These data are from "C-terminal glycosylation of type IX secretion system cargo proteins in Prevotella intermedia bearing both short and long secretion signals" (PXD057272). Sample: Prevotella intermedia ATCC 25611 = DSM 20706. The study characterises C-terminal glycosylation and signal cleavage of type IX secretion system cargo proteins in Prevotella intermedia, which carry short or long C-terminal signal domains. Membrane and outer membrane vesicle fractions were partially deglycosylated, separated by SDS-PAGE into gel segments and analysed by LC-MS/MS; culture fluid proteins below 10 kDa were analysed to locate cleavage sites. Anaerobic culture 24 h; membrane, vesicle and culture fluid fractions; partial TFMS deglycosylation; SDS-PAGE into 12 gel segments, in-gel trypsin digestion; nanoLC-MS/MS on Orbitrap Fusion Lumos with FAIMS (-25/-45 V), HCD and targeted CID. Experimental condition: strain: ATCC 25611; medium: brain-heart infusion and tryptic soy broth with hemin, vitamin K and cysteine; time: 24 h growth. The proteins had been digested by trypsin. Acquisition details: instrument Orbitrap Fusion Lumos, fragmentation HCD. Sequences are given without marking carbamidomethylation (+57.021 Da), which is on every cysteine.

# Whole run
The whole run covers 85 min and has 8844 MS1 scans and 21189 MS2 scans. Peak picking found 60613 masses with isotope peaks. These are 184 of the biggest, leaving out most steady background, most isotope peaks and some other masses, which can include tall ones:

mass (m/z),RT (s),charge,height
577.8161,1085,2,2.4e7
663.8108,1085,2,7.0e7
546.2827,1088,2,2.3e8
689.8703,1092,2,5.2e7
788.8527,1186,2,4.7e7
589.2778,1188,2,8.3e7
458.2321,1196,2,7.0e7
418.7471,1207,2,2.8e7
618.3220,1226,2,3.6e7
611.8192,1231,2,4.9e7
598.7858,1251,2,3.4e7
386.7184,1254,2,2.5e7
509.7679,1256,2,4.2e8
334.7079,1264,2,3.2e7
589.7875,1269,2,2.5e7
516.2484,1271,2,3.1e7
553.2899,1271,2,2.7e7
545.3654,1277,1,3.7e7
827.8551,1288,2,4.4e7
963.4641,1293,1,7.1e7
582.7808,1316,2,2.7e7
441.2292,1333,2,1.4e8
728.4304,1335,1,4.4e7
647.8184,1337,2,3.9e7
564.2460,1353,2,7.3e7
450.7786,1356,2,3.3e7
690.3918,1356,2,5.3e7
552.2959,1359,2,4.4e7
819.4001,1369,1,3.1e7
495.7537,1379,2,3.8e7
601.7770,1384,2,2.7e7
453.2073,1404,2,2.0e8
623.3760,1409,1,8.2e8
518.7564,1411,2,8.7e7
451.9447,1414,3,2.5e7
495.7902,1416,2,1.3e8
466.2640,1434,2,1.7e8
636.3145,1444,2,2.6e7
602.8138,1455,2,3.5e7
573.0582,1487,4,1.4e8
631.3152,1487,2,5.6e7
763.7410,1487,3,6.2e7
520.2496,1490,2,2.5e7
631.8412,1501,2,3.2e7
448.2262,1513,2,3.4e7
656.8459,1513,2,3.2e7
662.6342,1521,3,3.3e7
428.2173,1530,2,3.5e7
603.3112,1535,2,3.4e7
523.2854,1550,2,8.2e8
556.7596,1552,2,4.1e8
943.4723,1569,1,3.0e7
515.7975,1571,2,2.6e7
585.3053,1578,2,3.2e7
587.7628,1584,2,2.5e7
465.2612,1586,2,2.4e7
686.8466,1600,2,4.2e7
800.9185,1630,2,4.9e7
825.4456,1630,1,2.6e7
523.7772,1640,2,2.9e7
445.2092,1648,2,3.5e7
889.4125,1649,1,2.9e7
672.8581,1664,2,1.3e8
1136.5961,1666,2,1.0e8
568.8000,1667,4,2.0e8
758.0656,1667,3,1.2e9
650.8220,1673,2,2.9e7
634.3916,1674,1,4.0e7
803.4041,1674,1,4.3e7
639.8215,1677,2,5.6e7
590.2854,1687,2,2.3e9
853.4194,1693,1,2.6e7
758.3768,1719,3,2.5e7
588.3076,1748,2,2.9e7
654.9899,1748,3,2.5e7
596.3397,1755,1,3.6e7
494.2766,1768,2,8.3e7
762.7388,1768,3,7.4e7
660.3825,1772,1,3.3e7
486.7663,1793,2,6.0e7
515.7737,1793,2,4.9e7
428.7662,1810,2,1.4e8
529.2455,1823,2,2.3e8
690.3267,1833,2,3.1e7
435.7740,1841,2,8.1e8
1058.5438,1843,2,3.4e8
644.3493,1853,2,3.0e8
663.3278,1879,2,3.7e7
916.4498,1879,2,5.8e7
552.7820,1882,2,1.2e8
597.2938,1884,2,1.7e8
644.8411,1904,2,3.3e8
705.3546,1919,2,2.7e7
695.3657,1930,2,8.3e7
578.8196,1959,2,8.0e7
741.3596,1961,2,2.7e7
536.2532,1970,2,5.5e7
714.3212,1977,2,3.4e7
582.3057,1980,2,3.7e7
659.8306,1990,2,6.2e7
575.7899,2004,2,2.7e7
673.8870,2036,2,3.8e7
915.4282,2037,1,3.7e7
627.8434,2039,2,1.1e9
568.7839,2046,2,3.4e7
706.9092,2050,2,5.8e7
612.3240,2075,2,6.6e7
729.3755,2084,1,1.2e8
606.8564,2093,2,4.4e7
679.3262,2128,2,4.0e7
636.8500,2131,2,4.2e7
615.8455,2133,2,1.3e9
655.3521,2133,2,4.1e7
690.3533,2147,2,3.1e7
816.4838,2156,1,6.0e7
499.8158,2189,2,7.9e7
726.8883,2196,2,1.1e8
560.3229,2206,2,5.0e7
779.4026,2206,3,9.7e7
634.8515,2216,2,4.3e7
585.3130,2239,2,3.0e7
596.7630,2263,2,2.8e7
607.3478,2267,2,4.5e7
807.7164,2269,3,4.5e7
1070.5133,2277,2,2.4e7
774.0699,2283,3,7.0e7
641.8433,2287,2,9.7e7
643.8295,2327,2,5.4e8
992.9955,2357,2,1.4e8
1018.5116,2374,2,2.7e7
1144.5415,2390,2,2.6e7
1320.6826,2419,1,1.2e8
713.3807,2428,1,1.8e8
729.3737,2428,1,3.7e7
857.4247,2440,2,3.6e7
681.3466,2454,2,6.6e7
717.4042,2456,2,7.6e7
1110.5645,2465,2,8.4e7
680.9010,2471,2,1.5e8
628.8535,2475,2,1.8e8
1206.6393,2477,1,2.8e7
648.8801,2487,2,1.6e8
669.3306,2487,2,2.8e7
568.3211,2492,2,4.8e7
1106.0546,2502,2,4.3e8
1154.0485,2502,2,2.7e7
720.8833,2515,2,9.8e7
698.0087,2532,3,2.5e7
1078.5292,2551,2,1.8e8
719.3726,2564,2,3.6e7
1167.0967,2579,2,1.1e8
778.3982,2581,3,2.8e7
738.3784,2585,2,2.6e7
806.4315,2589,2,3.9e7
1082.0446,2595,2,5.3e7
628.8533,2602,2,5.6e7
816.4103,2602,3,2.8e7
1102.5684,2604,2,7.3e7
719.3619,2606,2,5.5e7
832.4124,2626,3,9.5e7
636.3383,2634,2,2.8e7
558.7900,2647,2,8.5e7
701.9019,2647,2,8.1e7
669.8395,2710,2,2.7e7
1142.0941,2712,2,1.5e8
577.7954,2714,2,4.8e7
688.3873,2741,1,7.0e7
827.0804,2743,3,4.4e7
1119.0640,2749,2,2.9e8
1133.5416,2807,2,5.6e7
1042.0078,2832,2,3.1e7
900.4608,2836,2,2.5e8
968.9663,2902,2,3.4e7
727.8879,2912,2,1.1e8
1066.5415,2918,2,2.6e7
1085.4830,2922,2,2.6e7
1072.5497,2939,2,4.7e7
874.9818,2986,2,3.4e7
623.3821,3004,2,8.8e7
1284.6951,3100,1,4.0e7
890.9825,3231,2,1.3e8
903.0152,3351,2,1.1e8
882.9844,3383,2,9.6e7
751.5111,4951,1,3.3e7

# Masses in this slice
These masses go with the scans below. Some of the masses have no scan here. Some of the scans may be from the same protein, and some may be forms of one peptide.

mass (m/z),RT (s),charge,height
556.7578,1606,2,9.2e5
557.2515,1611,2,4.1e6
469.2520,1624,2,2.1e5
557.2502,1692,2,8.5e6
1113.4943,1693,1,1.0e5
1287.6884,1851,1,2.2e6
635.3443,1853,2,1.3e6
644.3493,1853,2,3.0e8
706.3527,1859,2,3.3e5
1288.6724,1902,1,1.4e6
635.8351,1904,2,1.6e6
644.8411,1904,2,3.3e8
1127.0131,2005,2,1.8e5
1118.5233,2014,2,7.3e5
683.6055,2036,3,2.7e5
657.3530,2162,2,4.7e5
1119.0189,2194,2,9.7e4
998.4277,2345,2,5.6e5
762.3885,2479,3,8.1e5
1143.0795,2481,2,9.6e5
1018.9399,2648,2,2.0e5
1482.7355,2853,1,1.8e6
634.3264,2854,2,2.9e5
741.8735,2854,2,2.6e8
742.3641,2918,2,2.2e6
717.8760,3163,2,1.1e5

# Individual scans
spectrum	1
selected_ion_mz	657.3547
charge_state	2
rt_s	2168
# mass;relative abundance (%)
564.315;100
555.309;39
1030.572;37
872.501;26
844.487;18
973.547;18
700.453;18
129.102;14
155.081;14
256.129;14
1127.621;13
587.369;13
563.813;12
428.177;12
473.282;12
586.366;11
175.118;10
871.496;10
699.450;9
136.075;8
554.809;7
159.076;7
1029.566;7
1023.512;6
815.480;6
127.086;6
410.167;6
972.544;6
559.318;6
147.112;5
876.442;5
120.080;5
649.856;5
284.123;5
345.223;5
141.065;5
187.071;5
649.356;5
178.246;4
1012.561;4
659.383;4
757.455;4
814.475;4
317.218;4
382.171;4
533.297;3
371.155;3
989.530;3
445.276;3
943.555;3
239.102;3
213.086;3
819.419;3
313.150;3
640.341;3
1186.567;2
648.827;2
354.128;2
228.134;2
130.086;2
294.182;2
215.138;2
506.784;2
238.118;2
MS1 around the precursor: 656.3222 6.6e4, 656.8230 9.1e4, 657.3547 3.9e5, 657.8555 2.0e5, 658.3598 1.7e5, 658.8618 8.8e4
First choice: (+26)-QESVSVVNGAGLK - 75%
Source protein: SPOR domain-containing protein (PIOMA14_I_0526, A0A0S3UHU6), if the peptide is right
Annotation: y1 (147.112); y3 (317.218); y5 (445.276); y6 (559.318); y8 (757.455); y9 (844.487); y10 (943.555); b1 (155.081); b2 (284.123); b3 (371.155); y1-H2O (129.102); y1-NH3 (130.086); b3-NH3 (354.128); a1 (127.086); a2 (256.129)

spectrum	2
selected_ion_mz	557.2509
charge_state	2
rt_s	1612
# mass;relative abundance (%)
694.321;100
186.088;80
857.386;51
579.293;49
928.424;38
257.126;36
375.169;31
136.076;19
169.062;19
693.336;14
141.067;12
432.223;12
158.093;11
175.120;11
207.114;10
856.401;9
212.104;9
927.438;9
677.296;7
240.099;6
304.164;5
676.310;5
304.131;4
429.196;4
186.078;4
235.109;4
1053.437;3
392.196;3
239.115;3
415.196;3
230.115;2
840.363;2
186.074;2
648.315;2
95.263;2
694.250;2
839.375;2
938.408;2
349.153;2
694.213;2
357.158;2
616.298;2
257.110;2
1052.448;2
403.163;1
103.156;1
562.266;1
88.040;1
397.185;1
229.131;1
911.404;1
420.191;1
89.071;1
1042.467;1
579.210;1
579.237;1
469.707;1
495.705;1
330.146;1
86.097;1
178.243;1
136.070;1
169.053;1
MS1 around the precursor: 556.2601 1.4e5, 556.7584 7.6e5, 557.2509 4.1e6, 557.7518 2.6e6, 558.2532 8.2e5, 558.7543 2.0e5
First choice: ANAYN(deam)FQER - 99%
Source protein: SPOR domain-containing protein (PIOMA14_I_0526, A0A0S3UHU6)
Annotation: y1 (175.120); y2 (304.164); y3 (432.223); y4 (579.293); y5 (694.321); y6 (857.386); y6++ (429.196); y7 (928.424); y8 (1042.467); b2 (186.088); b3 (257.126); b4 (420.191); y3-NH3 (415.196); y4-NH3 (562.266); y5-H2O (676.310); y5-NH3 (677.296); y6-H2O (839.375); y6-NH3 (840.363); y7-NH3 (911.404); b2-NH3 (169.062); b3-H2O (239.115); b3-NH3 (240.099); b4-NH3 (403.163); a2 (158.093); a3 (229.131); a4 (392.196); internal AY-CO (207.114); internal AY (235.109); internal NAY (349.153); Imm-Y (136.076)

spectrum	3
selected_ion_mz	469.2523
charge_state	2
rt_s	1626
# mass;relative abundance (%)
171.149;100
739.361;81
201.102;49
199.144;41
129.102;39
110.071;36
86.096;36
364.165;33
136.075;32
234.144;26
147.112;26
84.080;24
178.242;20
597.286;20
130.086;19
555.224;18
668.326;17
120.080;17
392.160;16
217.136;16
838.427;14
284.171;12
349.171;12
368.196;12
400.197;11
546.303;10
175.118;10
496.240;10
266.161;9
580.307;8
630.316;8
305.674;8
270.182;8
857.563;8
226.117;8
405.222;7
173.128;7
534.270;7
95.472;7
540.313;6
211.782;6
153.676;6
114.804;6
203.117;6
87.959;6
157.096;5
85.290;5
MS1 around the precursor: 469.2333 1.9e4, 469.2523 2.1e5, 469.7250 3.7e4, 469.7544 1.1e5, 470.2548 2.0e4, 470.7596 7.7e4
First choice: VVAATFDSK - 99%
Source protein: SPOR domain-containing protein (PIOMA14_I_0526, A0A0S3UHU6)
Annotation: y1 (147.112); y2 (234.144); y3 (349.171); y4 (496.240); y5 (597.286); y6 (668.326); y7 (739.361); y8 (838.427); b2 (199.144); b3 (270.182); y1-H2O (129.102); y1-NH3 (130.086); a2 (171.149); Imm-K-NH3 (84.080); Imm-F (120.080)

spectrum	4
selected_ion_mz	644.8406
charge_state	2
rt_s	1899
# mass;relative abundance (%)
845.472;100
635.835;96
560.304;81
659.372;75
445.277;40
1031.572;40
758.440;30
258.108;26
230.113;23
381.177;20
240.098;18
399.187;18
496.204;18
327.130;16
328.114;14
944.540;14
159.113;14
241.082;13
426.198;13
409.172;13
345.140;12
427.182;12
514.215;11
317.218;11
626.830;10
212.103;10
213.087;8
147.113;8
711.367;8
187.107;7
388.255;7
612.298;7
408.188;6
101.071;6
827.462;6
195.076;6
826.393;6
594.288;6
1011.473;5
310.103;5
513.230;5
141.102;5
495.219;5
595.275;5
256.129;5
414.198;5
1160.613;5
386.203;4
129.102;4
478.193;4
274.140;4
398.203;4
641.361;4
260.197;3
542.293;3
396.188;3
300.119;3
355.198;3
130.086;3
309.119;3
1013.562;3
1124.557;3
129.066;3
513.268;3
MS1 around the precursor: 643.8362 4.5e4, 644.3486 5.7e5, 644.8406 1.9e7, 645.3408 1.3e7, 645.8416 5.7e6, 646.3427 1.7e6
First choice: QESVSVVN(deam)GAGLK - 99%
Source protein: SPOR domain-containing protein (PIOMA14_I_0526, A0A0S3UHU6)
Annotation: y1 (147.113); y2 (260.197); y3 (317.218); y4 (388.255); y5 (445.277); y6 (560.304); y7 (659.372); y8 (758.440); y9 (845.472); y10 (944.540); y11 (1031.572); y12 (1160.613); b2 (258.108); b3 (345.140); y1-H2O (129.102); y1-NH3 (130.086); y9-H2O (827.462); y11-H2O (1013.562); b2-H2O (240.098); b2-NH3 (241.082); b3-H2O (327.130); b3-NH3 (328.114); b4-H2O (426.198); b4-NH3 (427.182); b5-H2O (513.230); b5-NH3 (514.215); b6-H2O (612.298); b7-H2O (711.367); b8-H2O (826.393); b11-H2O (1011.473); b12-H2O (1124.557); a1 (101.071); a2 (230.113); precursor-H2O++ (635.835); internal GA (129.066); internal SV-CO (159.113); internal SV (187.107); internal SVS-H2O (256.129); internal SVS (274.140)

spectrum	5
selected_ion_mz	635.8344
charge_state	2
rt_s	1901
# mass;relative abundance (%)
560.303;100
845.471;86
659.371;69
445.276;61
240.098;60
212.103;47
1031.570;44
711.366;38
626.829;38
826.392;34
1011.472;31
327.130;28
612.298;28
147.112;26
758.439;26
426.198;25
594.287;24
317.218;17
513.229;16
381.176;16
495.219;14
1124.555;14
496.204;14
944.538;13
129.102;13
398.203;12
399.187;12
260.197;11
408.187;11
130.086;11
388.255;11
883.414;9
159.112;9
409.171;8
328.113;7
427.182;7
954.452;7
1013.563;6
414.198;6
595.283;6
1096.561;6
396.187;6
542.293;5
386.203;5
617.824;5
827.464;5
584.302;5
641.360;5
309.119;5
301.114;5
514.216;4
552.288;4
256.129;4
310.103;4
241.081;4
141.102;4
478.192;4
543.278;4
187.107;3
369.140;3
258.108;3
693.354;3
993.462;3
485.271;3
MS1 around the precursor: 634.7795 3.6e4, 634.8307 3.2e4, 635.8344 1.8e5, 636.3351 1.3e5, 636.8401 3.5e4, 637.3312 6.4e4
Relative to scan 4, this peptide measures about 18.01 Da lighter. The peaks in common include scan 4's y1, y2, y3, y4 and y5.
First choice: (pyro)-QESVSVVNGAGLK - 99%
Source protein: SPOR domain-containing protein (PIOMA14_I_0526, A0A0S3UHU6)
Annotation: y1 (147.112); y2 (260.197); y3 (317.218); y4 (388.255); y5 (445.276); b2 (241.081); b3 (328.113); b4 (427.182); b5 (514.216); b8 (826.392); b9 (883.414); b10 (954.452); b11 (1011.472); b12 (1124.555); y1-H2O (129.102); y1-NH3 (130.086); y6-NH3 (542.293); y7-NH3 (641.360); y9-NH3 (827.464); y11-NH3 (1013.563); b3-H2O (310.103); b4-H2O (409.171); b5-H2O (496.204); b11-H2O (993.462); a4 (399.187); a12 (1096.561); precursor-H2O++ (626.829)

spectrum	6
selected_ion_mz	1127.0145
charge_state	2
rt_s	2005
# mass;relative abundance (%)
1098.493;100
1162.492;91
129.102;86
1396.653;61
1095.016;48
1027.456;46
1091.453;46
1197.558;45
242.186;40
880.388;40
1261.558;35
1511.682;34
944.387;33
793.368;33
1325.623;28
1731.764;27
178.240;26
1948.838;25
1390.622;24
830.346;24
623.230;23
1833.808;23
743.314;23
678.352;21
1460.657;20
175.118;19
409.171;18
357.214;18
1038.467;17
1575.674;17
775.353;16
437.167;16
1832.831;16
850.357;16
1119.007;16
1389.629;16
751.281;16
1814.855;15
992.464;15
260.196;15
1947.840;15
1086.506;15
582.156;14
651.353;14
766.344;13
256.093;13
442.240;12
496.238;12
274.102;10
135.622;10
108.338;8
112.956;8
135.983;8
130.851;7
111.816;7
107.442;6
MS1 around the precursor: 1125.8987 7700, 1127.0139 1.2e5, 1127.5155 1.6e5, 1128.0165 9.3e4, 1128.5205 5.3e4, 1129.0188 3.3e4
First choice: LKN(deam)TGYDAQVAFNSGNSM(ox)YR - 98%
Source protein: SPOR domain-containing protein (PIOMA14_I_0526, A0A0S3UHU6)
Annotation: y1 (175.118); y6 (743.314); y7 (830.346); y8 (944.387); y9 (1091.453); y10 (1162.492); y11 (1261.558); y12 (1389.629); y13 (1460.657); y14 (1575.674); b2 (242.186); b3 (357.214); b6 (678.352); b7 (793.368); b9 (992.464); y7-CH4SO (766.344); y8-CH4SO (880.388); y9-CH4SO (1027.456); y10-CH4SO (1098.493); y11-CH4SO (1197.558); y12-CH4SO (1325.623); y13-CH4SO (1396.653); y14-CH4SO (1511.682); y16-CH4SO (1731.764); y18-CH4SO (1947.840); b7-H2O (775.353); precursor-CH4SO++ (1095.016); internal N(deam)TG-H2O (256.093); internal N(deam)TG (274.102); internal N(deam)TGY (437.167); y12 13C (1390.622); y18-CH4SO 13C (1948.838)

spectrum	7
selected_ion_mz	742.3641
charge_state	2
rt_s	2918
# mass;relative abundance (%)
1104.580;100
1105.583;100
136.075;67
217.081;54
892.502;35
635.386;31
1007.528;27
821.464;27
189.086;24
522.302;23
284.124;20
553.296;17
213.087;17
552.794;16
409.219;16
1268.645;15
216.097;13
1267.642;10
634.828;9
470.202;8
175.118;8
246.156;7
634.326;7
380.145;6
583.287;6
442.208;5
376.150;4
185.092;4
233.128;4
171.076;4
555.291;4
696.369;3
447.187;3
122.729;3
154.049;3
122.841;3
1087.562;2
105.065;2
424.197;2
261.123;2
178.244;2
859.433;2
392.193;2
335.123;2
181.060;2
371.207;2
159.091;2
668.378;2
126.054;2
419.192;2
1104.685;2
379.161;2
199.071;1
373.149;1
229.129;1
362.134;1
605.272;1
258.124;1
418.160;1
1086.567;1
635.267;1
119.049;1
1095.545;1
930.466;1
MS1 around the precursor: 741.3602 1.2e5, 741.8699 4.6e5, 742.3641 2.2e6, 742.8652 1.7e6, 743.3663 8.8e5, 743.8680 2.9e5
First choice: SQ(deam)YPDAWLLYAR - 98%
Source protein: SPOR domain-containing protein (PIOMA14_I_0526, A0A0S3UHU6)
Annotation: y1 (175.118); y2 (246.156); y3 (409.219); y4 (522.302); y5 (635.386); y6 (821.464); y7 (892.502); y8 (1007.528); y9 (1104.580); y9++ (552.794); y10 (1267.642); y10++ (634.326); b2 (217.081); b3 (380.145); y2-NH3 (229.129); y3-NH3 (392.193); y9-H2O (1086.567); y9-NH3 (1087.562); b2-H2O (199.071); b3-H2O (362.134); a2 (189.086); internal PD-CO (185.092); internal PD (213.087); internal YP-CO (233.128); internal AW (258.124); internal YP (261.123); internal PDA (284.124); internal AWL (371.207); internal DAW (373.149); internal YPD (376.150); internal YPDA (447.187); internal PDAW (470.202); internal PDAWL (583.287); internal PDAWLL (696.369); Imm-Y (136.075); Imm-W (159.091); y9++ 13C (553.296); y10++ 13C (634.828); y9 13C (1105.583); y10 13C (1268.645)

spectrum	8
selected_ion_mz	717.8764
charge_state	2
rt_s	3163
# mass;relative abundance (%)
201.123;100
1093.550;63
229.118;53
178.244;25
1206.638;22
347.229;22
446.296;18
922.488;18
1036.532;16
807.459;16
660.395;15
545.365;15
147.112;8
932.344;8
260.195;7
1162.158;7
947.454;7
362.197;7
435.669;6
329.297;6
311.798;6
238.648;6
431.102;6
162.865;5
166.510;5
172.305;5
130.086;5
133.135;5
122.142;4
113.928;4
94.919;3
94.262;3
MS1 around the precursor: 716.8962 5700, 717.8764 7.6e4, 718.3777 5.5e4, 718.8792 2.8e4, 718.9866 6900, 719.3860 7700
First choice: DILGNDFDVVSLK - 99%
Source protein: dITP/XTP pyrophosphatase (CTI18_02915, A0A2G8IA84)
Annotation: y1 (147.112); y2 (260.195); y3 (347.229); y4 (446.296); y5 (545.365); y6 (660.395); y7 (807.459); y8 (922.488); y9 (1036.532); y10 (1093.550); y11 (1206.638); b2 (229.118); y1-NH3 (130.086); a2 (201.123)

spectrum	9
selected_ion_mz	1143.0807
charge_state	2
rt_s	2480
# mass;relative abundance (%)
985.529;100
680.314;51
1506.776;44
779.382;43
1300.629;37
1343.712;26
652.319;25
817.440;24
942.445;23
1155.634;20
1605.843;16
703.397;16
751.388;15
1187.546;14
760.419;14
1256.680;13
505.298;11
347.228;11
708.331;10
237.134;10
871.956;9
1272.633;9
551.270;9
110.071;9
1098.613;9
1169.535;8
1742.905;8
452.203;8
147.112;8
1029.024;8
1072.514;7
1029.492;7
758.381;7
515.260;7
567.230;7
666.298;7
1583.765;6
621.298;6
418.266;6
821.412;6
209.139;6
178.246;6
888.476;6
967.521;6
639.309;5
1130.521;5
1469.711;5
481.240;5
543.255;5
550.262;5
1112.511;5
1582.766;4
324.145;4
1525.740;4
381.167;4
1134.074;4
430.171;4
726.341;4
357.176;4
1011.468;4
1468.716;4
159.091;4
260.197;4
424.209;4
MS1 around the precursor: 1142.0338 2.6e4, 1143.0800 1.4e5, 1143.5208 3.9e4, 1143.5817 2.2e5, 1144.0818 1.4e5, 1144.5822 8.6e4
First choice: IDAGWHVYSTGLPAGGPTSASIK - 99%
Source protein: Thiol:disulfide interchange protein (CTM59_03730, A0A2D3L8S4)
Annotation: y1 (147.112); y2 (260.197); y3 (347.228); y4 (418.266); y5 (505.298); y7 (703.397); y8 (760.419); y9 (817.440); y10 (888.476); y11 (985.529); y12 (1098.613); y13 (1155.634); y14 (1256.680); y15 (1343.712); y16 (1506.776); y17 (1605.843); y18 (1742.905); y18++ (871.956); y21++ (1029.024); b4 (357.176); b5 (543.255); b6 (680.314); b7 (779.382); b8 (942.445); b10 (1130.521); b11 (1187.546); b12 (1300.629); b14 (1468.716); b15 (1525.740); b16 (1582.766); y11-H2O (967.521); b9-H2O (1011.468); b10-H2O (1112.511); b11-H2O (1169.535); a5 (515.260); a6 (652.319); a7 (751.388); a12 (1272.633); precursor-H2O++ (1134.074); internal HV-CO (209.139); internal HV (237.134); internal WH (324.145); internal GWH (381.167); internal DAGW (430.171); internal AGWH (452.203); internal PAGGPT (481.240); Imm-H (110.071); Imm-W (159.091); b14 13C (1469.711); b16 13C (1583.765)

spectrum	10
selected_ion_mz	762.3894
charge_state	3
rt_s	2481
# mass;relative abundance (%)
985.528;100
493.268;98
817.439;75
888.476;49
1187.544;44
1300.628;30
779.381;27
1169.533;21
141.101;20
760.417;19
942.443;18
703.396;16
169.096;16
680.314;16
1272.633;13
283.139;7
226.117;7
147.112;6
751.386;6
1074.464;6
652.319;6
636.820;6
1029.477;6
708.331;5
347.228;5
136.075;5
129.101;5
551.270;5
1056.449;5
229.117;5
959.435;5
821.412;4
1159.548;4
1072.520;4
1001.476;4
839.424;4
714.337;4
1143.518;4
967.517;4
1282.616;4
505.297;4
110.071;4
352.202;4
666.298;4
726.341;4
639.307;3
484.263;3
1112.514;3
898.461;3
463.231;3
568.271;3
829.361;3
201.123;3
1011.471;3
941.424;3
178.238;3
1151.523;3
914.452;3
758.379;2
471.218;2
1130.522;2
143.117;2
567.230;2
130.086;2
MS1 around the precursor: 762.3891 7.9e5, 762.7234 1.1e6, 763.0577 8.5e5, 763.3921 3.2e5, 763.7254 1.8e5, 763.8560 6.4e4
The same neutral mass as scan 9, at another charge and at about the same time. Shared peaks include that scan's y1, y3, y5, y7, y8, y9, y10 and y11.
First choice: IDAGWHVYSTGLPAGGPTSASIK - 99%
Source protein: Thiol:disulfide interchange protein (CTM59_03730, A0A2D3L8S4)
Annotation: y1 (147.112); y3 (347.228); y5 (505.297); y7 (703.396); y7++ (352.202); y8 (760.417); y9 (817.439); y10 (888.476); y11 (985.528); y11++ (493.268); b2 (229.117); b6 (680.314); b7 (779.381); b8 (942.443); b9 (1029.477); b10 (1130.522); b11 (1187.544); b12 (1300.628); y1-H2O (129.101); y1-NH3 (130.086); y11-H2O (967.517); y11-H2O++ (484.263); b9-H2O (1011.471); b10-H2O (1112.514); b11-H2O (1169.533); b12-H2O (1282.616); a2 (201.123); a6 (652.319); a7 (751.386); a8 (914.452); a9 (1001.476); a11 (1159.548); a12 (1272.633); internal PA-CO (141.101); internal PA (169.096); internal PAG (226.117); internal PAGG (283.139); Imm-H (110.071); Imm-Y (136.075)

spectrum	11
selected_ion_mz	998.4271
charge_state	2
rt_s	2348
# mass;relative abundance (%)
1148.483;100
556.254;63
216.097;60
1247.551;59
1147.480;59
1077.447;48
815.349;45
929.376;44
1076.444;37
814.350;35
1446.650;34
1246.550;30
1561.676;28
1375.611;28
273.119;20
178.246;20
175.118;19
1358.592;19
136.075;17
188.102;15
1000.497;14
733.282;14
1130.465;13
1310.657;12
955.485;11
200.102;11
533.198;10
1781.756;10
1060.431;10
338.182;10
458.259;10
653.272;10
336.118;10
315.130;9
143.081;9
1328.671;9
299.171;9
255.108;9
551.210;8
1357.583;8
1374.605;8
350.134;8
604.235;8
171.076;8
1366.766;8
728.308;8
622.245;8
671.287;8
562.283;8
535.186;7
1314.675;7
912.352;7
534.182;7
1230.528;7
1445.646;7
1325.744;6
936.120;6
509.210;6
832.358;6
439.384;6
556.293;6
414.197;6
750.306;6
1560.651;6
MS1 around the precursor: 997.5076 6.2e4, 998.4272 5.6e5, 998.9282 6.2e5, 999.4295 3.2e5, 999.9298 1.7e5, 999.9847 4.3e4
First choice: NTGYDAQVAFN(deam)SGNSMYR - 55%; NTGYDAQVAFNSGN(deam)SMYR - 45%
Source protein: SPOR domain-containing protein (PIOMA14_I_0526, A0A0S3UHU6)
Annotation under the best match: y1 (175.118); y2 (338.182); y4 (556.254); y7 (814.350); y8 (929.376); y9 (1076.444); y10 (1147.480); y11 (1246.550); y12 (1374.605); y13 (1445.646); b2 (216.097); b3 (273.119); b5 (551.210); b6 (622.245); b7 (750.306); y5-NH3 (653.272); y8-NH3 (912.352); y10-NH3 (1130.465); y12-NH3 (1357.583); b3-H2O (255.108); b5-H2O (533.198); b5-NH3 (534.182); b6-H2O (604.235); b7-NH3 (733.282); a2 (188.102); internal AQ (200.102); internal AQV (299.171); internal DAQ (315.130); internal GYD (336.118); internal YDA (350.134); internal DAQV (414.197); Imm-Y (136.075); y9 13C (1077.447)

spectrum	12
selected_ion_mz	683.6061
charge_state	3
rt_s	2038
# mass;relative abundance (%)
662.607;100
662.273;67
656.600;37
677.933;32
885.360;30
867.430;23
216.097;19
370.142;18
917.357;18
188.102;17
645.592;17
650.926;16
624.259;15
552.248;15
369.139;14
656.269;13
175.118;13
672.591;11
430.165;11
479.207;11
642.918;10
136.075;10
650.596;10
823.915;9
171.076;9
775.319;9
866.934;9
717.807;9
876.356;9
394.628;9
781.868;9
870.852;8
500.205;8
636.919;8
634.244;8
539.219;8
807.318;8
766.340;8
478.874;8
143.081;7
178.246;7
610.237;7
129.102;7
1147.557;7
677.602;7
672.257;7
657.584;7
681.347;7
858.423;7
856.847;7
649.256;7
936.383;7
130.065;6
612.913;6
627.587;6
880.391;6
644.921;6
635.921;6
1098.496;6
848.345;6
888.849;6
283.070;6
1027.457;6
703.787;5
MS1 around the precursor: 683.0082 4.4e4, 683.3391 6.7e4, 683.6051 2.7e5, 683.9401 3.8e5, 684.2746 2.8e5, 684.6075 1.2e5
First choice: NTGYDAQVAFNSGNSM(ox)YR + a calcium ion in place of two protons (+37.947 Da) (site open) - 35%
Source protein: SPOR domain-containing protein (PIOMA14_I_0526, A0A0S3UHU6), if the peptide is right
Annotation: y1 (175.118); y14++ (807.318); y15++ (888.849); y16++ (917.357); y17+++ (645.592); b2 (216.097); y7-CH4SO (766.340); y8-CH4SO (880.391); y9-CH4SO (1027.457); y10-CH4SO (1098.496); y14-CH4SO++ (775.319); y15-CH4SO++ (856.847); y16-CH4SO++ (885.360); a2 (188.102); precursor-CH4SO+++ (662.273); precursor-H2O+++ (677.602); precursor-NH3+++ (677.933); Imm-Y (136.075); precursor-CH4SO+++ 13C (662.607)

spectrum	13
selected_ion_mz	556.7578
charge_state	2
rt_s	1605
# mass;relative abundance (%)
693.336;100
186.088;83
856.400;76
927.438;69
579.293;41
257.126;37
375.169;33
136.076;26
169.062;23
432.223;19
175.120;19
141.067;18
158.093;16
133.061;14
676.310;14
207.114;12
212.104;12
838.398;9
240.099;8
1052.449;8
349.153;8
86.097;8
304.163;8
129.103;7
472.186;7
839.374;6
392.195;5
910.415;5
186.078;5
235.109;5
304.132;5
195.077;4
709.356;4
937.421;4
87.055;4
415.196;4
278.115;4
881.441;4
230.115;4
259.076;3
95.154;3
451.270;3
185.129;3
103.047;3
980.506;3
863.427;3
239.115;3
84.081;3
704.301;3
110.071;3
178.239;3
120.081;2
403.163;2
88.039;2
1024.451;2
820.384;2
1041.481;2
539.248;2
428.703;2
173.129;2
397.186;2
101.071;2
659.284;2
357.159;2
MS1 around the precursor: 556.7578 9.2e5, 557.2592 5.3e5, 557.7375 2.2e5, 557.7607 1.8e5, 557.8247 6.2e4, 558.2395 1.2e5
Against scan 2, the neutral mass is about 0.99 Da lighter. Shared peaks include that scan's b2, b3, y1, y2, y3 and y4. Shifted by that mass, divided by the ion's charge: that scan's y5 to 693.336, y6 to 856.400, y6++ to 428.703, y7 to 927.438, y8 to 1041.481.
First choice: ANAYNFQER - 99%
Source protein: SPOR domain-containing protein (PIOMA14_I_0526, A0A0S3UHU6)
Annotation: y1 (175.120); y2 (304.163); y3 (432.223); y4 (579.293); y5 (693.336); y6 (856.400); y6++ (428.703); y7 (927.438); y8 (1041.481); b2 (186.088); b3 (257.126); y3-NH3 (415.196); y5-NH3 (676.310); y6-NH3 (839.374); y7-NH3 (910.415); y8-NH3 (1024.451); b2-NH3 (169.062); b3-H2O (239.115); b3-NH3 (240.099); b4-NH3 (403.163); a2 (158.093); internal AY-CO (207.114); internal AY (235.109); internal YN (278.115); internal NAY (349.153); Imm-N (87.055); Imm-Q (101.071); Imm-F (120.081); Imm-Y (136.076)

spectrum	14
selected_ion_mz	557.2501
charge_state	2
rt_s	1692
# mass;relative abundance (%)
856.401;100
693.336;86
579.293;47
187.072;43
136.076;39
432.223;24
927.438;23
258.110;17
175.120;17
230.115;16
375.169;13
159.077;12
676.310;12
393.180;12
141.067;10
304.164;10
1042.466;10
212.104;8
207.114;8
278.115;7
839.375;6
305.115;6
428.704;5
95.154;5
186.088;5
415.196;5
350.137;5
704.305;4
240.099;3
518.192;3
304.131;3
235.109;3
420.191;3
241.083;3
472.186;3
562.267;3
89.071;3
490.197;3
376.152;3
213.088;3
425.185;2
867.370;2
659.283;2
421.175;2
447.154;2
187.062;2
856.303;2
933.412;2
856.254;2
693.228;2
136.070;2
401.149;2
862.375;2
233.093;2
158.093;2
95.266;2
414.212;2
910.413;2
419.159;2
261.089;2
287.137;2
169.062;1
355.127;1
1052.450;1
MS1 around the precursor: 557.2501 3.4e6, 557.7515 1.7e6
The same precursor as scan 2. A modification may sit on another residue here, which would move the fragments between the two sites. The peaks in common include that scan's y1, y2, y3, y4 and y8.
First choice: AN(deam)AYNFQER - 99%
Source protein: SPOR domain-containing protein (PIOMA14_I_0526, A0A0S3UHU6)
Annotation: y1 (175.120); y2 (304.164); y3 (432.223); y4 (579.293); y5 (693.336); y6 (856.401); y6++ (428.704); y7 (927.438); y8 (1042.466); b2 (187.072); b3 (258.110); b4 (421.175); y1-NH3 (158.093); y2-NH3 (287.137); y3-H2O (414.212); y3-NH3 (415.196); y4-NH3 (562.267); y5-NH3 (676.310); y6-NH3 (839.375); y6-NH3++ (420.191); y7-NH3 (910.413); b2-H2O (169.062); b3-H2O (240.099); b3-NH3 (241.083); b5-NH3 (518.192); a2 (159.077); a3 (230.115); a4 (393.180); internal AY-CO (207.114); internal AY (235.109); internal YN (278.115); internal N(deam)AY (350.137); internal YNF (425.185); Imm-Y (136.076)

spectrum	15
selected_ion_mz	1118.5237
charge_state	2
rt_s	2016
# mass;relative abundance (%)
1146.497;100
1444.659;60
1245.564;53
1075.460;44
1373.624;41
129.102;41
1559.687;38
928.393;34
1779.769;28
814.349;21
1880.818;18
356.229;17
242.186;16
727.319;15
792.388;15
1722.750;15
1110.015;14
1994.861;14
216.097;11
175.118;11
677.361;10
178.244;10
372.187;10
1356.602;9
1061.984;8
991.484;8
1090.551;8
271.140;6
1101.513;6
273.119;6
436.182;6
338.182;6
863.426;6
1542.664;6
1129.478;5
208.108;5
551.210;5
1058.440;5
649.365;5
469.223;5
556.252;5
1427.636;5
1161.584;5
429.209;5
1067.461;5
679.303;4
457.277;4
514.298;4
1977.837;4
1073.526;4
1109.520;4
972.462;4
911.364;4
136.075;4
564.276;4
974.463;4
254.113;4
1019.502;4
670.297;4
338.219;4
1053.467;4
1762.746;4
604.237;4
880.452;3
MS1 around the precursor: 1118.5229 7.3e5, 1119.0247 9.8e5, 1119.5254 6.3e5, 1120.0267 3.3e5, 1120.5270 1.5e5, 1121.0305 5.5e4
First choice: LKNTGYDAQVAFNSGNSMYR - 99%
Source protein: SPOR domain-containing protein (PIOMA14_I_0526, A0A0S3UHU6)
Annotation: y1 (175.118); y2 (338.182); y3 (469.223); y4 (556.252); y5 (670.297); y6 (727.319); y7 (814.349); y8 (928.393); y9 (1075.460); y10 (1146.497); y11 (1245.564); y12 (1373.624); y13 (1444.659); y14 (1559.687); y15 (1722.750); y16 (1779.769); y17 (1880.818); y18 (1994.861); y19++ (1061.984); b2 (242.186); b3 (356.229); b4 (457.277); b5 (514.298); b6 (677.361); b7 (792.388); b8 (863.426); b9 (991.484); b10 (1090.551); b11 (1161.584); y8-NH3 (911.364); y9-NH3 (1058.440); y10-NH3 (1129.478); y12-NH3 (1356.602); y13-NH3 (1427.636); y14-NH3 (1542.664); y16-NH3 (1762.746); y18-NH3 (1977.837); y19-NH3++ (1053.467); b3-H2O (338.219); b9-NH3 (974.463); b10-NH3 (1073.526); a6 (649.365); precursor-H2O++ (1109.520); precursor-NH3++ (1110.015); internal NT (216.097); internal NTG (273.119); internal NTGY (436.182); Imm-Y (136.075)

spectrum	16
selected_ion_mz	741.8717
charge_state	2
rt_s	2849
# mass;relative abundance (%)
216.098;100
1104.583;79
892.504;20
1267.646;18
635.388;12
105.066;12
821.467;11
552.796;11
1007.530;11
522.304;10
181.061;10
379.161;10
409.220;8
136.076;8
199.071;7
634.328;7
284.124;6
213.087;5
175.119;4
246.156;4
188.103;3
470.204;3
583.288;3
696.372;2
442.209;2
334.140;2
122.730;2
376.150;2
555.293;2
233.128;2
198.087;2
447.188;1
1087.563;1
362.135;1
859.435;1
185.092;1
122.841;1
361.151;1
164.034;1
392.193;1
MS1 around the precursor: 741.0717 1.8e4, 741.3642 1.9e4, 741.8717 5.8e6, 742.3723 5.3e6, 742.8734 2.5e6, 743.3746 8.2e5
Against scan 7, the neutral mass is about 0.98 Da lighter. The peaks in common include scan 7's y5, y6, y7, y8, y9, y9++, y10 and y10++. Shifted by that mass: that scan's b2 to 216.098, b3 to 379.161.
First choice: SQYPDAWLLYAR - 99%
Source protein: SPOR domain-containing protein (PIOMA14_I_0526, A0A0S3UHU6)
Annotation: y1 (175.119); y2 (246.156); y3 (409.220); y4 (522.304); y5 (635.388); y6 (821.467); y7 (892.504); y8 (1007.530); y9 (1104.583); y9++ (552.796); y10 (1267.646); y10++ (634.328); b2 (216.098); b3 (379.161); y3-NH3 (392.193); y9-NH3 (1087.563); b2-H2O (198.087); b2-NH3 (199.071); b3-H2O (361.151); b3-NH3 (362.135); a2 (188.103); internal PD-CO (185.092); internal PD (213.087); internal PDA (284.124); internal YPD (376.150); internal YPDA (447.188); internal PDAW (470.204); internal PDAWL (583.288); internal PDAWLL (696.372); Imm-Y (136.076)

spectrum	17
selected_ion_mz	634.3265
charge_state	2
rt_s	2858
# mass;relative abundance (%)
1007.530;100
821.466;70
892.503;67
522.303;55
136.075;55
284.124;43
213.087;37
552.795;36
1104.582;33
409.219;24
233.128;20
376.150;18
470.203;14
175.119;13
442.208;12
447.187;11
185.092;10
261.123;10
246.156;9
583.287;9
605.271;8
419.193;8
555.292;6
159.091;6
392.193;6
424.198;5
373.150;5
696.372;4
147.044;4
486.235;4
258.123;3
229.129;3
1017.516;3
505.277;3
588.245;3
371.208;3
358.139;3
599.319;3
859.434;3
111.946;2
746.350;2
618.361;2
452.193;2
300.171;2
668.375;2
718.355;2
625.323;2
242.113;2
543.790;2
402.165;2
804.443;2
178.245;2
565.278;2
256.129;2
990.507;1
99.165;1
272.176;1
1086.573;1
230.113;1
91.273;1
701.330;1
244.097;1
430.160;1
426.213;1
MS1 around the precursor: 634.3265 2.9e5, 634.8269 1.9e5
Compared with scan 16, this peptide measures about 215.09 Da lighter. The two peak together, so the shorter may have broken off the longer in the ion source. The peaks in common include scan 16's y2, y3, y4, y6, y7, y8, y9 and y9++.
First choice: YPDAWLLYAR - 99%
Source protein: SPOR domain-containing protein (PIOMA14_I_0526, A0A0S3UHU6)
Annotation: y1 (175.119); y2 (246.156); y3 (409.219); y4 (522.303); y6 (821.466); y7 (892.503); y8 (1007.530); y9 (1104.582); y9++ (552.795); b2 (261.123); b3 (376.150); b4 (447.187); b6 (746.350); b7 (859.434); y2-NH3 (229.129); y3-NH3 (392.193); y4-NH3 (505.277); y5-NH3 (618.361); y6-NH3 (804.443); y8-NH3 (990.507); y9-H2O (1086.573); y9-H2O++ (543.790); b3-H2O (358.139); a2 (233.128); a4 (419.193); a6 (718.355); precursor-H2O++ (625.323); internal PD-CO (185.092); internal PD (213.087); internal AW (258.123); internal WL-CO (272.176); internal PDA (284.124); internal WL (300.171); internal AWL (371.208); internal DAW (373.150); internal PDAW (470.203); internal DAWL (486.235); internal PDAWL (583.287); internal PDAWLL (696.372); Imm-Y (136.075); Imm-W (159.091)

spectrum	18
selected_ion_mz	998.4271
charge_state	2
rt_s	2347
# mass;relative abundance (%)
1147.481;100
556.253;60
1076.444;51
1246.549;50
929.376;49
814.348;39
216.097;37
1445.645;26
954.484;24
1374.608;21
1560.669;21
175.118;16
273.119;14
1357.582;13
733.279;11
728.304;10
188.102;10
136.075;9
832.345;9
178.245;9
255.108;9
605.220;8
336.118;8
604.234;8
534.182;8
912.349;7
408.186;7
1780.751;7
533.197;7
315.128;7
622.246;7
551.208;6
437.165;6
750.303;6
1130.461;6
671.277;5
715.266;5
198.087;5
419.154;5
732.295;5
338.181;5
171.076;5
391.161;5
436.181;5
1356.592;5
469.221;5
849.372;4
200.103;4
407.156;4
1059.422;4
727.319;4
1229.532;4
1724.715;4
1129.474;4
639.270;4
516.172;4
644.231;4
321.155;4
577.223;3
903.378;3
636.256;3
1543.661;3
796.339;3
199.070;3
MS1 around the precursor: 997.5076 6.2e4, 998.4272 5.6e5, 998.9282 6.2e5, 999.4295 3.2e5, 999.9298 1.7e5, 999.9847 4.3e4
Compared with scan 15, this peptide measures about 240.19 Da lighter. Recurring here: scan 15's y1, y2, y3, y4, y6 and y7.
First choice: NTGYDAQVAFN(deam)SGNSMYR - 75%; NTGYDAQVAFNSGN(deam)SMYR - 20%
Source protein: SPOR domain-containing protein (PIOMA14_I_0526, A0A0S3UHU6)
Annotation under the best match: y1 (175.118); y2 (338.181); y3 (469.221); y4 (556.253); y6 (727.319); y7 (814.348); y8 (929.376); y9 (1076.444); y10 (1147.481); y11 (1246.549); y12 (1374.608); y13 (1445.645); y14 (1560.669); y16 (1780.751); b2 (216.097); b3 (273.119); b4 (436.181); b5 (551.208); b6 (622.246); b7 (750.303); b8 (849.372); y2-NH3 (321.155); y7-H2O (796.339); y8-NH3 (912.349); y9-NH3 (1059.422); y10-H2O (1129.474); y10-NH3 (1130.461); y11-NH3 (1229.532); y12-H2O (1356.592); y12-NH3 (1357.582); b2-H2O (198.087); b2-NH3 (199.070); b3-H2O (255.108); b4-NH3 (419.154); b5-H2O (533.197); b5-NH3 (534.182); b6-H2O (604.234); b6-NH3 (605.220); b7-H2O (732.295); b7-NH3 (733.279); b8-NH3 (832.345); b9-NH3 (903.378); a2 (188.102); a4 (408.186); internal AQ (200.103); internal DAQ (315.128); internal GYD (336.118); internal GYDA (407.156); internal TGYD (437.165); Imm-Y (136.075)

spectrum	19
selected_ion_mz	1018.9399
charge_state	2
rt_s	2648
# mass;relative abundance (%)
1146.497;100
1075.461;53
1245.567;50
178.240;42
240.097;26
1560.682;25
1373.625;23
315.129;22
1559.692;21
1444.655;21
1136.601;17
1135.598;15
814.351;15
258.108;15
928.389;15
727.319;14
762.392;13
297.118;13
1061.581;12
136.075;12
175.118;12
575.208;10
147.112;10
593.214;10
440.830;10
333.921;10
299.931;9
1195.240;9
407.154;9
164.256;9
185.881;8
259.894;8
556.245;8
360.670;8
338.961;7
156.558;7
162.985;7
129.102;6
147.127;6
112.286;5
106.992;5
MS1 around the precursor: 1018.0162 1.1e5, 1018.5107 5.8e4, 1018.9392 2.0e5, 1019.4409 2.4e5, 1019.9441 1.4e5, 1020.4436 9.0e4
Relative to scan 15, the neutral mass is about 199.17 Da lighter. Shared peaks include scan 15's y7, y8, y9, y10, y11, y12, y13 and y14. Moved by the same mass: that scan's b4 to 258.108 (b2 here), b5 to 315.129 (b3 here), b7 to 593.214 (b5 here).
First choice: (ac)-NTGYDAQVAFNSGNSMYR - 80%
Source protein: SPOR domain-containing protein (PIOMA14_I_0526, A0A0S3UHU6), if the peptide is right
Annotation: y1 (175.118); y6 (727.319); y7 (814.351); y8 (928.389); y9 (1075.461); y10 (1146.497); y11 (1245.567); y12 (1373.625); y13 (1444.655); y14 (1559.692); b2 (258.108); b3 (315.129); b5 (593.214); b2-H2O (240.097); b3-H2O (297.118); b5-H2O (575.208); internal GYDA (407.154); Imm-Y (136.075)

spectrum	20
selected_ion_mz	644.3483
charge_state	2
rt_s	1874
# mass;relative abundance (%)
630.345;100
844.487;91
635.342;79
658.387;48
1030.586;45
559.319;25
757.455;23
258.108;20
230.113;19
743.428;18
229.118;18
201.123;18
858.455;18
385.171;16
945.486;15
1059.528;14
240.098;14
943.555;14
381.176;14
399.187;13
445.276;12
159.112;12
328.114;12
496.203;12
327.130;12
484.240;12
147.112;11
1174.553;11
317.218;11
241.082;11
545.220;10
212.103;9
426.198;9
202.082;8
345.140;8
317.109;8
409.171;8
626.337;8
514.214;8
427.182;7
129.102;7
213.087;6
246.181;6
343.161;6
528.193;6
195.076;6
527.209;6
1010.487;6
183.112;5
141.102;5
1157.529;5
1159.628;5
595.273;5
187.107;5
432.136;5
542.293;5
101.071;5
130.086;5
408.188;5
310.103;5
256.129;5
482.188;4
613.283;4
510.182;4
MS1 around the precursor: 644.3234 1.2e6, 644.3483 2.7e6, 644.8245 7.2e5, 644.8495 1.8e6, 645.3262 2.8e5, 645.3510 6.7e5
Compared with scan 4, this peptide measures about 0.98 Da lighter. The peaks in common include that scan's b2, b3, y1, y3 and y5. Moved by the same mass: scan 4's y6 to 559.319, y7 to 658.387, y8 to 757.455, y9 to 844.487, y10 to 943.555.
First choice: QESVSVVNGAGLK - 99%
Source protein: SPOR domain-containing protein (PIOMA14_I_0526, A0A0S3UHU6)
Annotation: y1 (147.112); y3 (317.218); y5 (445.276); y6 (559.319); y7 (658.387); y8 (757.455); y9 (844.487); y10 (943.555); y11 (1030.586); y12 (1159.628); b2 (258.108); b3 (345.140); y1-H2O (129.102); y1-NH3 (130.086); y6-NH3 (542.293); b2-H2O (240.098); b2-NH3 (241.082); b3-H2O (327.130); b3-NH3 (328.114); b4-H2O (426.198); b4-NH3 (427.182); b5-NH3 (514.214); b6-NH3 (613.283); b11-H2O (1010.487); a1 (101.071); a2 (230.113); precursor-H2O++ (635.342); internal SV-CO (159.112); internal SV (187.107)

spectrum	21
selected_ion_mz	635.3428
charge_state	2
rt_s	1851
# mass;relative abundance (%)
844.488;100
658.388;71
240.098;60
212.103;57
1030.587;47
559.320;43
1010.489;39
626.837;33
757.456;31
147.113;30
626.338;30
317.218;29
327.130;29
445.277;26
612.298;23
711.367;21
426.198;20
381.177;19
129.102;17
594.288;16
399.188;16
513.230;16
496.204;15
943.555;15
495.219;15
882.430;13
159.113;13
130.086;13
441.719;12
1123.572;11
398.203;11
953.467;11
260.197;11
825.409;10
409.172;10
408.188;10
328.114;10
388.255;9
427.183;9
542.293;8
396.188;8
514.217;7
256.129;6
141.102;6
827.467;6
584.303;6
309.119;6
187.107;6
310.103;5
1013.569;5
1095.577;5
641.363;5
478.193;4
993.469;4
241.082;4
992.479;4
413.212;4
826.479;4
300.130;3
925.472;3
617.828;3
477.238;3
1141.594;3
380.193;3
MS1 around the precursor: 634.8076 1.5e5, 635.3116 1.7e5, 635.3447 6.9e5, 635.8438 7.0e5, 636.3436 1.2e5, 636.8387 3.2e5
Relative to scan 20, the neutral mass is about 18.01 Da lighter. Recurring here: scan 20's y3, y5, y6, y7, y8, y9, y10 and y11. Shifted by that mass: that scan's b2 to 240.098, b3 to 327.130.
First choice: QE(-h2o)SVSVVNGAGLK - 85%
Source protein: SPOR domain-containing protein (PIOMA14_I_0526, A0A0S3UHU6)
Annotation: y1 (147.113); y2 (260.197); y3 (317.218); y4 (388.255); y5 (445.277); y6 (559.320); y7 (658.388); y8 (757.456); y9 (844.488); y10 (943.555); y11 (1030.587); b2 (240.098); b3 (327.130); b4 (426.198); b5 (513.230); b6 (612.298); b7 (711.367); b8 (825.409); b9 (882.430); b10 (953.467); b11 (1010.489); b12 (1123.572); y1-H2O (129.102); y1-NH3 (130.086); y6-NH3 (542.293); y7-NH3 (641.363); y9-H2O (826.479); y9-NH3 (827.467); y11-NH3 (1013.569); b3-H2O (309.119); b3-NH3 (310.103); b4-H2O (408.188); b4-NH3 (409.172); b5-H2O (495.219); b5-NH3 (496.204); b6-H2O (594.288); b11-H2O (992.479); b11-NH3 (993.469); a2 (212.103); a4 (398.203); a6 (584.303); a10 (925.472); a12 (1095.577); precursor-H2O++ (626.338); internal SV-CO (159.113); internal SV (187.107); internal NGAG (300.130); precursor-H2O++ 13C (626.837)

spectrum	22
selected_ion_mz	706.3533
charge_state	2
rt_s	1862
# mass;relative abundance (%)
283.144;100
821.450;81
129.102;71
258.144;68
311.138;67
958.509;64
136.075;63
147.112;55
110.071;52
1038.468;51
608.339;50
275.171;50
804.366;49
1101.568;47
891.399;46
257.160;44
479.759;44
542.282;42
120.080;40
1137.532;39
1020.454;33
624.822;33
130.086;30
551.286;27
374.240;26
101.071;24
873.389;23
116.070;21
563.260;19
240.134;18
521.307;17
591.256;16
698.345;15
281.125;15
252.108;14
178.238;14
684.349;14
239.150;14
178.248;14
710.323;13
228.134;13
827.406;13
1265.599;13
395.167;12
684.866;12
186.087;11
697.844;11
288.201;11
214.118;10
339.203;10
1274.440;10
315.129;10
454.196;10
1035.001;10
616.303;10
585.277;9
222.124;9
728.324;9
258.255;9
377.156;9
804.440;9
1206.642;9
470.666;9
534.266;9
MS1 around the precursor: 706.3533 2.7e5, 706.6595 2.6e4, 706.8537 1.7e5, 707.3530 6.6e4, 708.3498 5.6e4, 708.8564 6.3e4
First choice: YFE(me)HNVSFVQK - 90%
Source protein: Thiol:disulfide interchange protein (CTM59_03730, A0A2D3L8S4)
Annotation: y1 (147.112); y2 (275.171); y3 (374.240); y4 (521.307); y5 (608.339); y7 (821.450); y8 (958.509); y8++ (479.759); y9 (1101.568); y9++ (551.286); y10++ (624.822); b2 (311.138); b3 (454.196); b4 (591.256); b6 (804.366); b7 (891.399); b8 (1038.468); b9 (1137.532); b10 (1265.599); y1-H2O (129.102); y1-NH3 (130.086); y2-H2O (257.160); y2-NH3 (258.144); y9-H2O++ (542.282); y10-NH3++ (616.303); b7-H2O (873.389); b8-H2O (1020.454); a2 (283.144); a4 (563.260); precursor-NH3++ (697.844); internal NV (214.118); internal VQ (228.134); internal HN (252.108); internal E(me)H (281.125); internal E(me)HN-H2O (377.156); internal E(me)HN (395.167); Imm-Q (101.071); Imm-H (110.071); Imm-F (120.080); Imm-Y (136.075); precursor-NH3++ 13C (698.345)

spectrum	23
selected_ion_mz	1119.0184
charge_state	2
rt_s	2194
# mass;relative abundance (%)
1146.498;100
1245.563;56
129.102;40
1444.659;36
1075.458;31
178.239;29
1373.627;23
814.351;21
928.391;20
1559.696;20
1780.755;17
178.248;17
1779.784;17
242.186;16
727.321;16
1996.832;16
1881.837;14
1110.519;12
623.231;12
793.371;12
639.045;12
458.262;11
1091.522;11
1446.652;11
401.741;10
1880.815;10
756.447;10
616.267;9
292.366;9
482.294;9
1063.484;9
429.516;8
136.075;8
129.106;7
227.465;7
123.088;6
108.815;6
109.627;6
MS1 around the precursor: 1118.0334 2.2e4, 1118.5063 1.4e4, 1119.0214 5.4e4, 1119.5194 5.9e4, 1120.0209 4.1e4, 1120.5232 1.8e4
Against scan 15, the neutral mass is about 0.99 Da heavier. Shared peaks include scan 15's y9, y10, y11, y12, y13, y14, y16 and y17. Shifted by that mass: scan 15's b4 to 458.262, b7 to 793.371, b10 to 1091.522.
First choice: LKN(deam)TGYDAQVAFNSGNSMYR - 90%
Source protein: SPOR domain-containing protein (PIOMA14_I_0526, A0A0S3UHU6)
Annotation: y6 (727.321); y7 (814.351); y8 (928.391); y9 (1075.458); y10 (1146.498); y11 (1245.563); y12 (1373.627); y13 (1444.659); y14 (1559.696); y16 (1779.784); y17 (1880.815); b2 (242.186); b4 (458.262); b7 (793.371); b10 (1091.522); b18-H2O (1881.837); Imm-Y (136.075)

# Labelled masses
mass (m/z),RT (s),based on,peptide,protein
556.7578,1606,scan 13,ANAYNFQER,SPOR domain-containing protein (A0A0S3UHU6)
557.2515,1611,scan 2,ANAYN(deam)FQER,SPOR domain-containing protein (A0A0S3UHU6)
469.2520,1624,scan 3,VVAATFDSK,SPOR domain-containing protein (A0A0S3UHU6)
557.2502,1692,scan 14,AN(deam)AYNFQER,SPOR domain-containing protein (A0A0S3UHU6)
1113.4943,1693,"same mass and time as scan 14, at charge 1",AN(deam)AYNFQER,SPOR domain-containing protein (A0A0S3UHU6)
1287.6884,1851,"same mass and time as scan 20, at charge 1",QESVSVVNGAGLK,SPOR domain-containing protein (A0A0S3UHU6)
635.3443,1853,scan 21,QE(-h2o)SVSVVNGAGLK,SPOR domain-containing protein (A0A0S3UHU6)
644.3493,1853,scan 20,QESVSVVNGAGLK,SPOR domain-containing protein (A0A0S3UHU6)
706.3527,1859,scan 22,YFE(me)HNVSFVQK,Thiol:disulfide interchange protein (A0A2D3L8S4)
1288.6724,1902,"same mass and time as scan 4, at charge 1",QESVSVVN(deam)GAGLK,SPOR domain-containing protein (A0A0S3UHU6)
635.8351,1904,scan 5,(pyro)-QESVSVVNGAGLK,SPOR domain-containing protein (A0A0S3UHU6)
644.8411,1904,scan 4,QESVSVVN(deam)GAGLK,SPOR domain-containing protein (A0A0S3UHU6)
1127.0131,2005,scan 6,LKN(deam)TGYDAQVAFNSGNSM(ox)YR,SPOR domain-containing protein (A0A0S3UHU6)
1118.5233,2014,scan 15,LKNTGYDAQVAFNSGNSMYR,SPOR domain-containing protein (A0A0S3UHU6)
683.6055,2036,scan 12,NTGYDAQVAFNSGNSM(ox)YR with a calcium ion in place of two protons (+37.947 Da); the site is not settled (only a guess),"SPOR domain-containing protein (A0A0S3UHU6), if the peptide is right"
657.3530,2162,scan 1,(+26)-QESVSVVNGAGLK (uncertain),"SPOR domain-containing protein (A0A0S3UHU6), if the peptide is right"
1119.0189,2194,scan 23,LKN(deam)TGYDAQVAFNSGNSMYR,SPOR domain-containing protein (A0A0S3UHU6)
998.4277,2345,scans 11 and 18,NTGYDAQVAFN(deam)SGNSMYR (site uncertain),SPOR domain-containing protein (A0A0S3UHU6)
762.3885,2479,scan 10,IDAGWHVYSTGLPAGGPTSASIK,Thiol:disulfide interchange protein (A0A2D3L8S4)
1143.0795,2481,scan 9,IDAGWHVYSTGLPAGGPTSASIK,Thiol:disulfide interchange protein (A0A2D3L8S4)
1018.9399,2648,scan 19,(ac)-NTGYDAQVAFNSGNSMYR (uncertain),"SPOR domain-containing protein (A0A0S3UHU6), if the peptide is right"
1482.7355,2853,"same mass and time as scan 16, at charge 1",SQYPDAWLLYAR,SPOR domain-containing protein (A0A0S3UHU6)
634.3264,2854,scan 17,YPDAWLLYAR,SPOR domain-containing protein (A0A0S3UHU6)
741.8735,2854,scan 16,SQYPDAWLLYAR,SPOR domain-containing protein (A0A0S3UHU6)
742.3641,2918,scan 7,SQ(deam)YPDAWLLYAR,SPOR domain-containing protein (A0A0S3UHU6)
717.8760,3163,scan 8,DILGNDFDVVSLK,dITP/XTP pyrophosphatase (A0A2G8IA84)

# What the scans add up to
- Scans 2, 3, 4, 5, 6, 7, 11, 13, 14, 15, 16, 17, 18, 20, 21 and 23: 7 peptides of SPOR domain-containing protein (PIOMA14_I_0526, A0A0S3UHU6). These scans cover residues 95-107, 120-157 and 169-180 of its 180 residues. Scans 1, 12 and 19 may belong here too.
- Scans 9, 10 and 22: 2 peptides of Thiol:disulfide interchange protein (CTM59_03730, A0A2D3L8S4). These scans cover residues 45-67 and 100-110 of its 685 residues.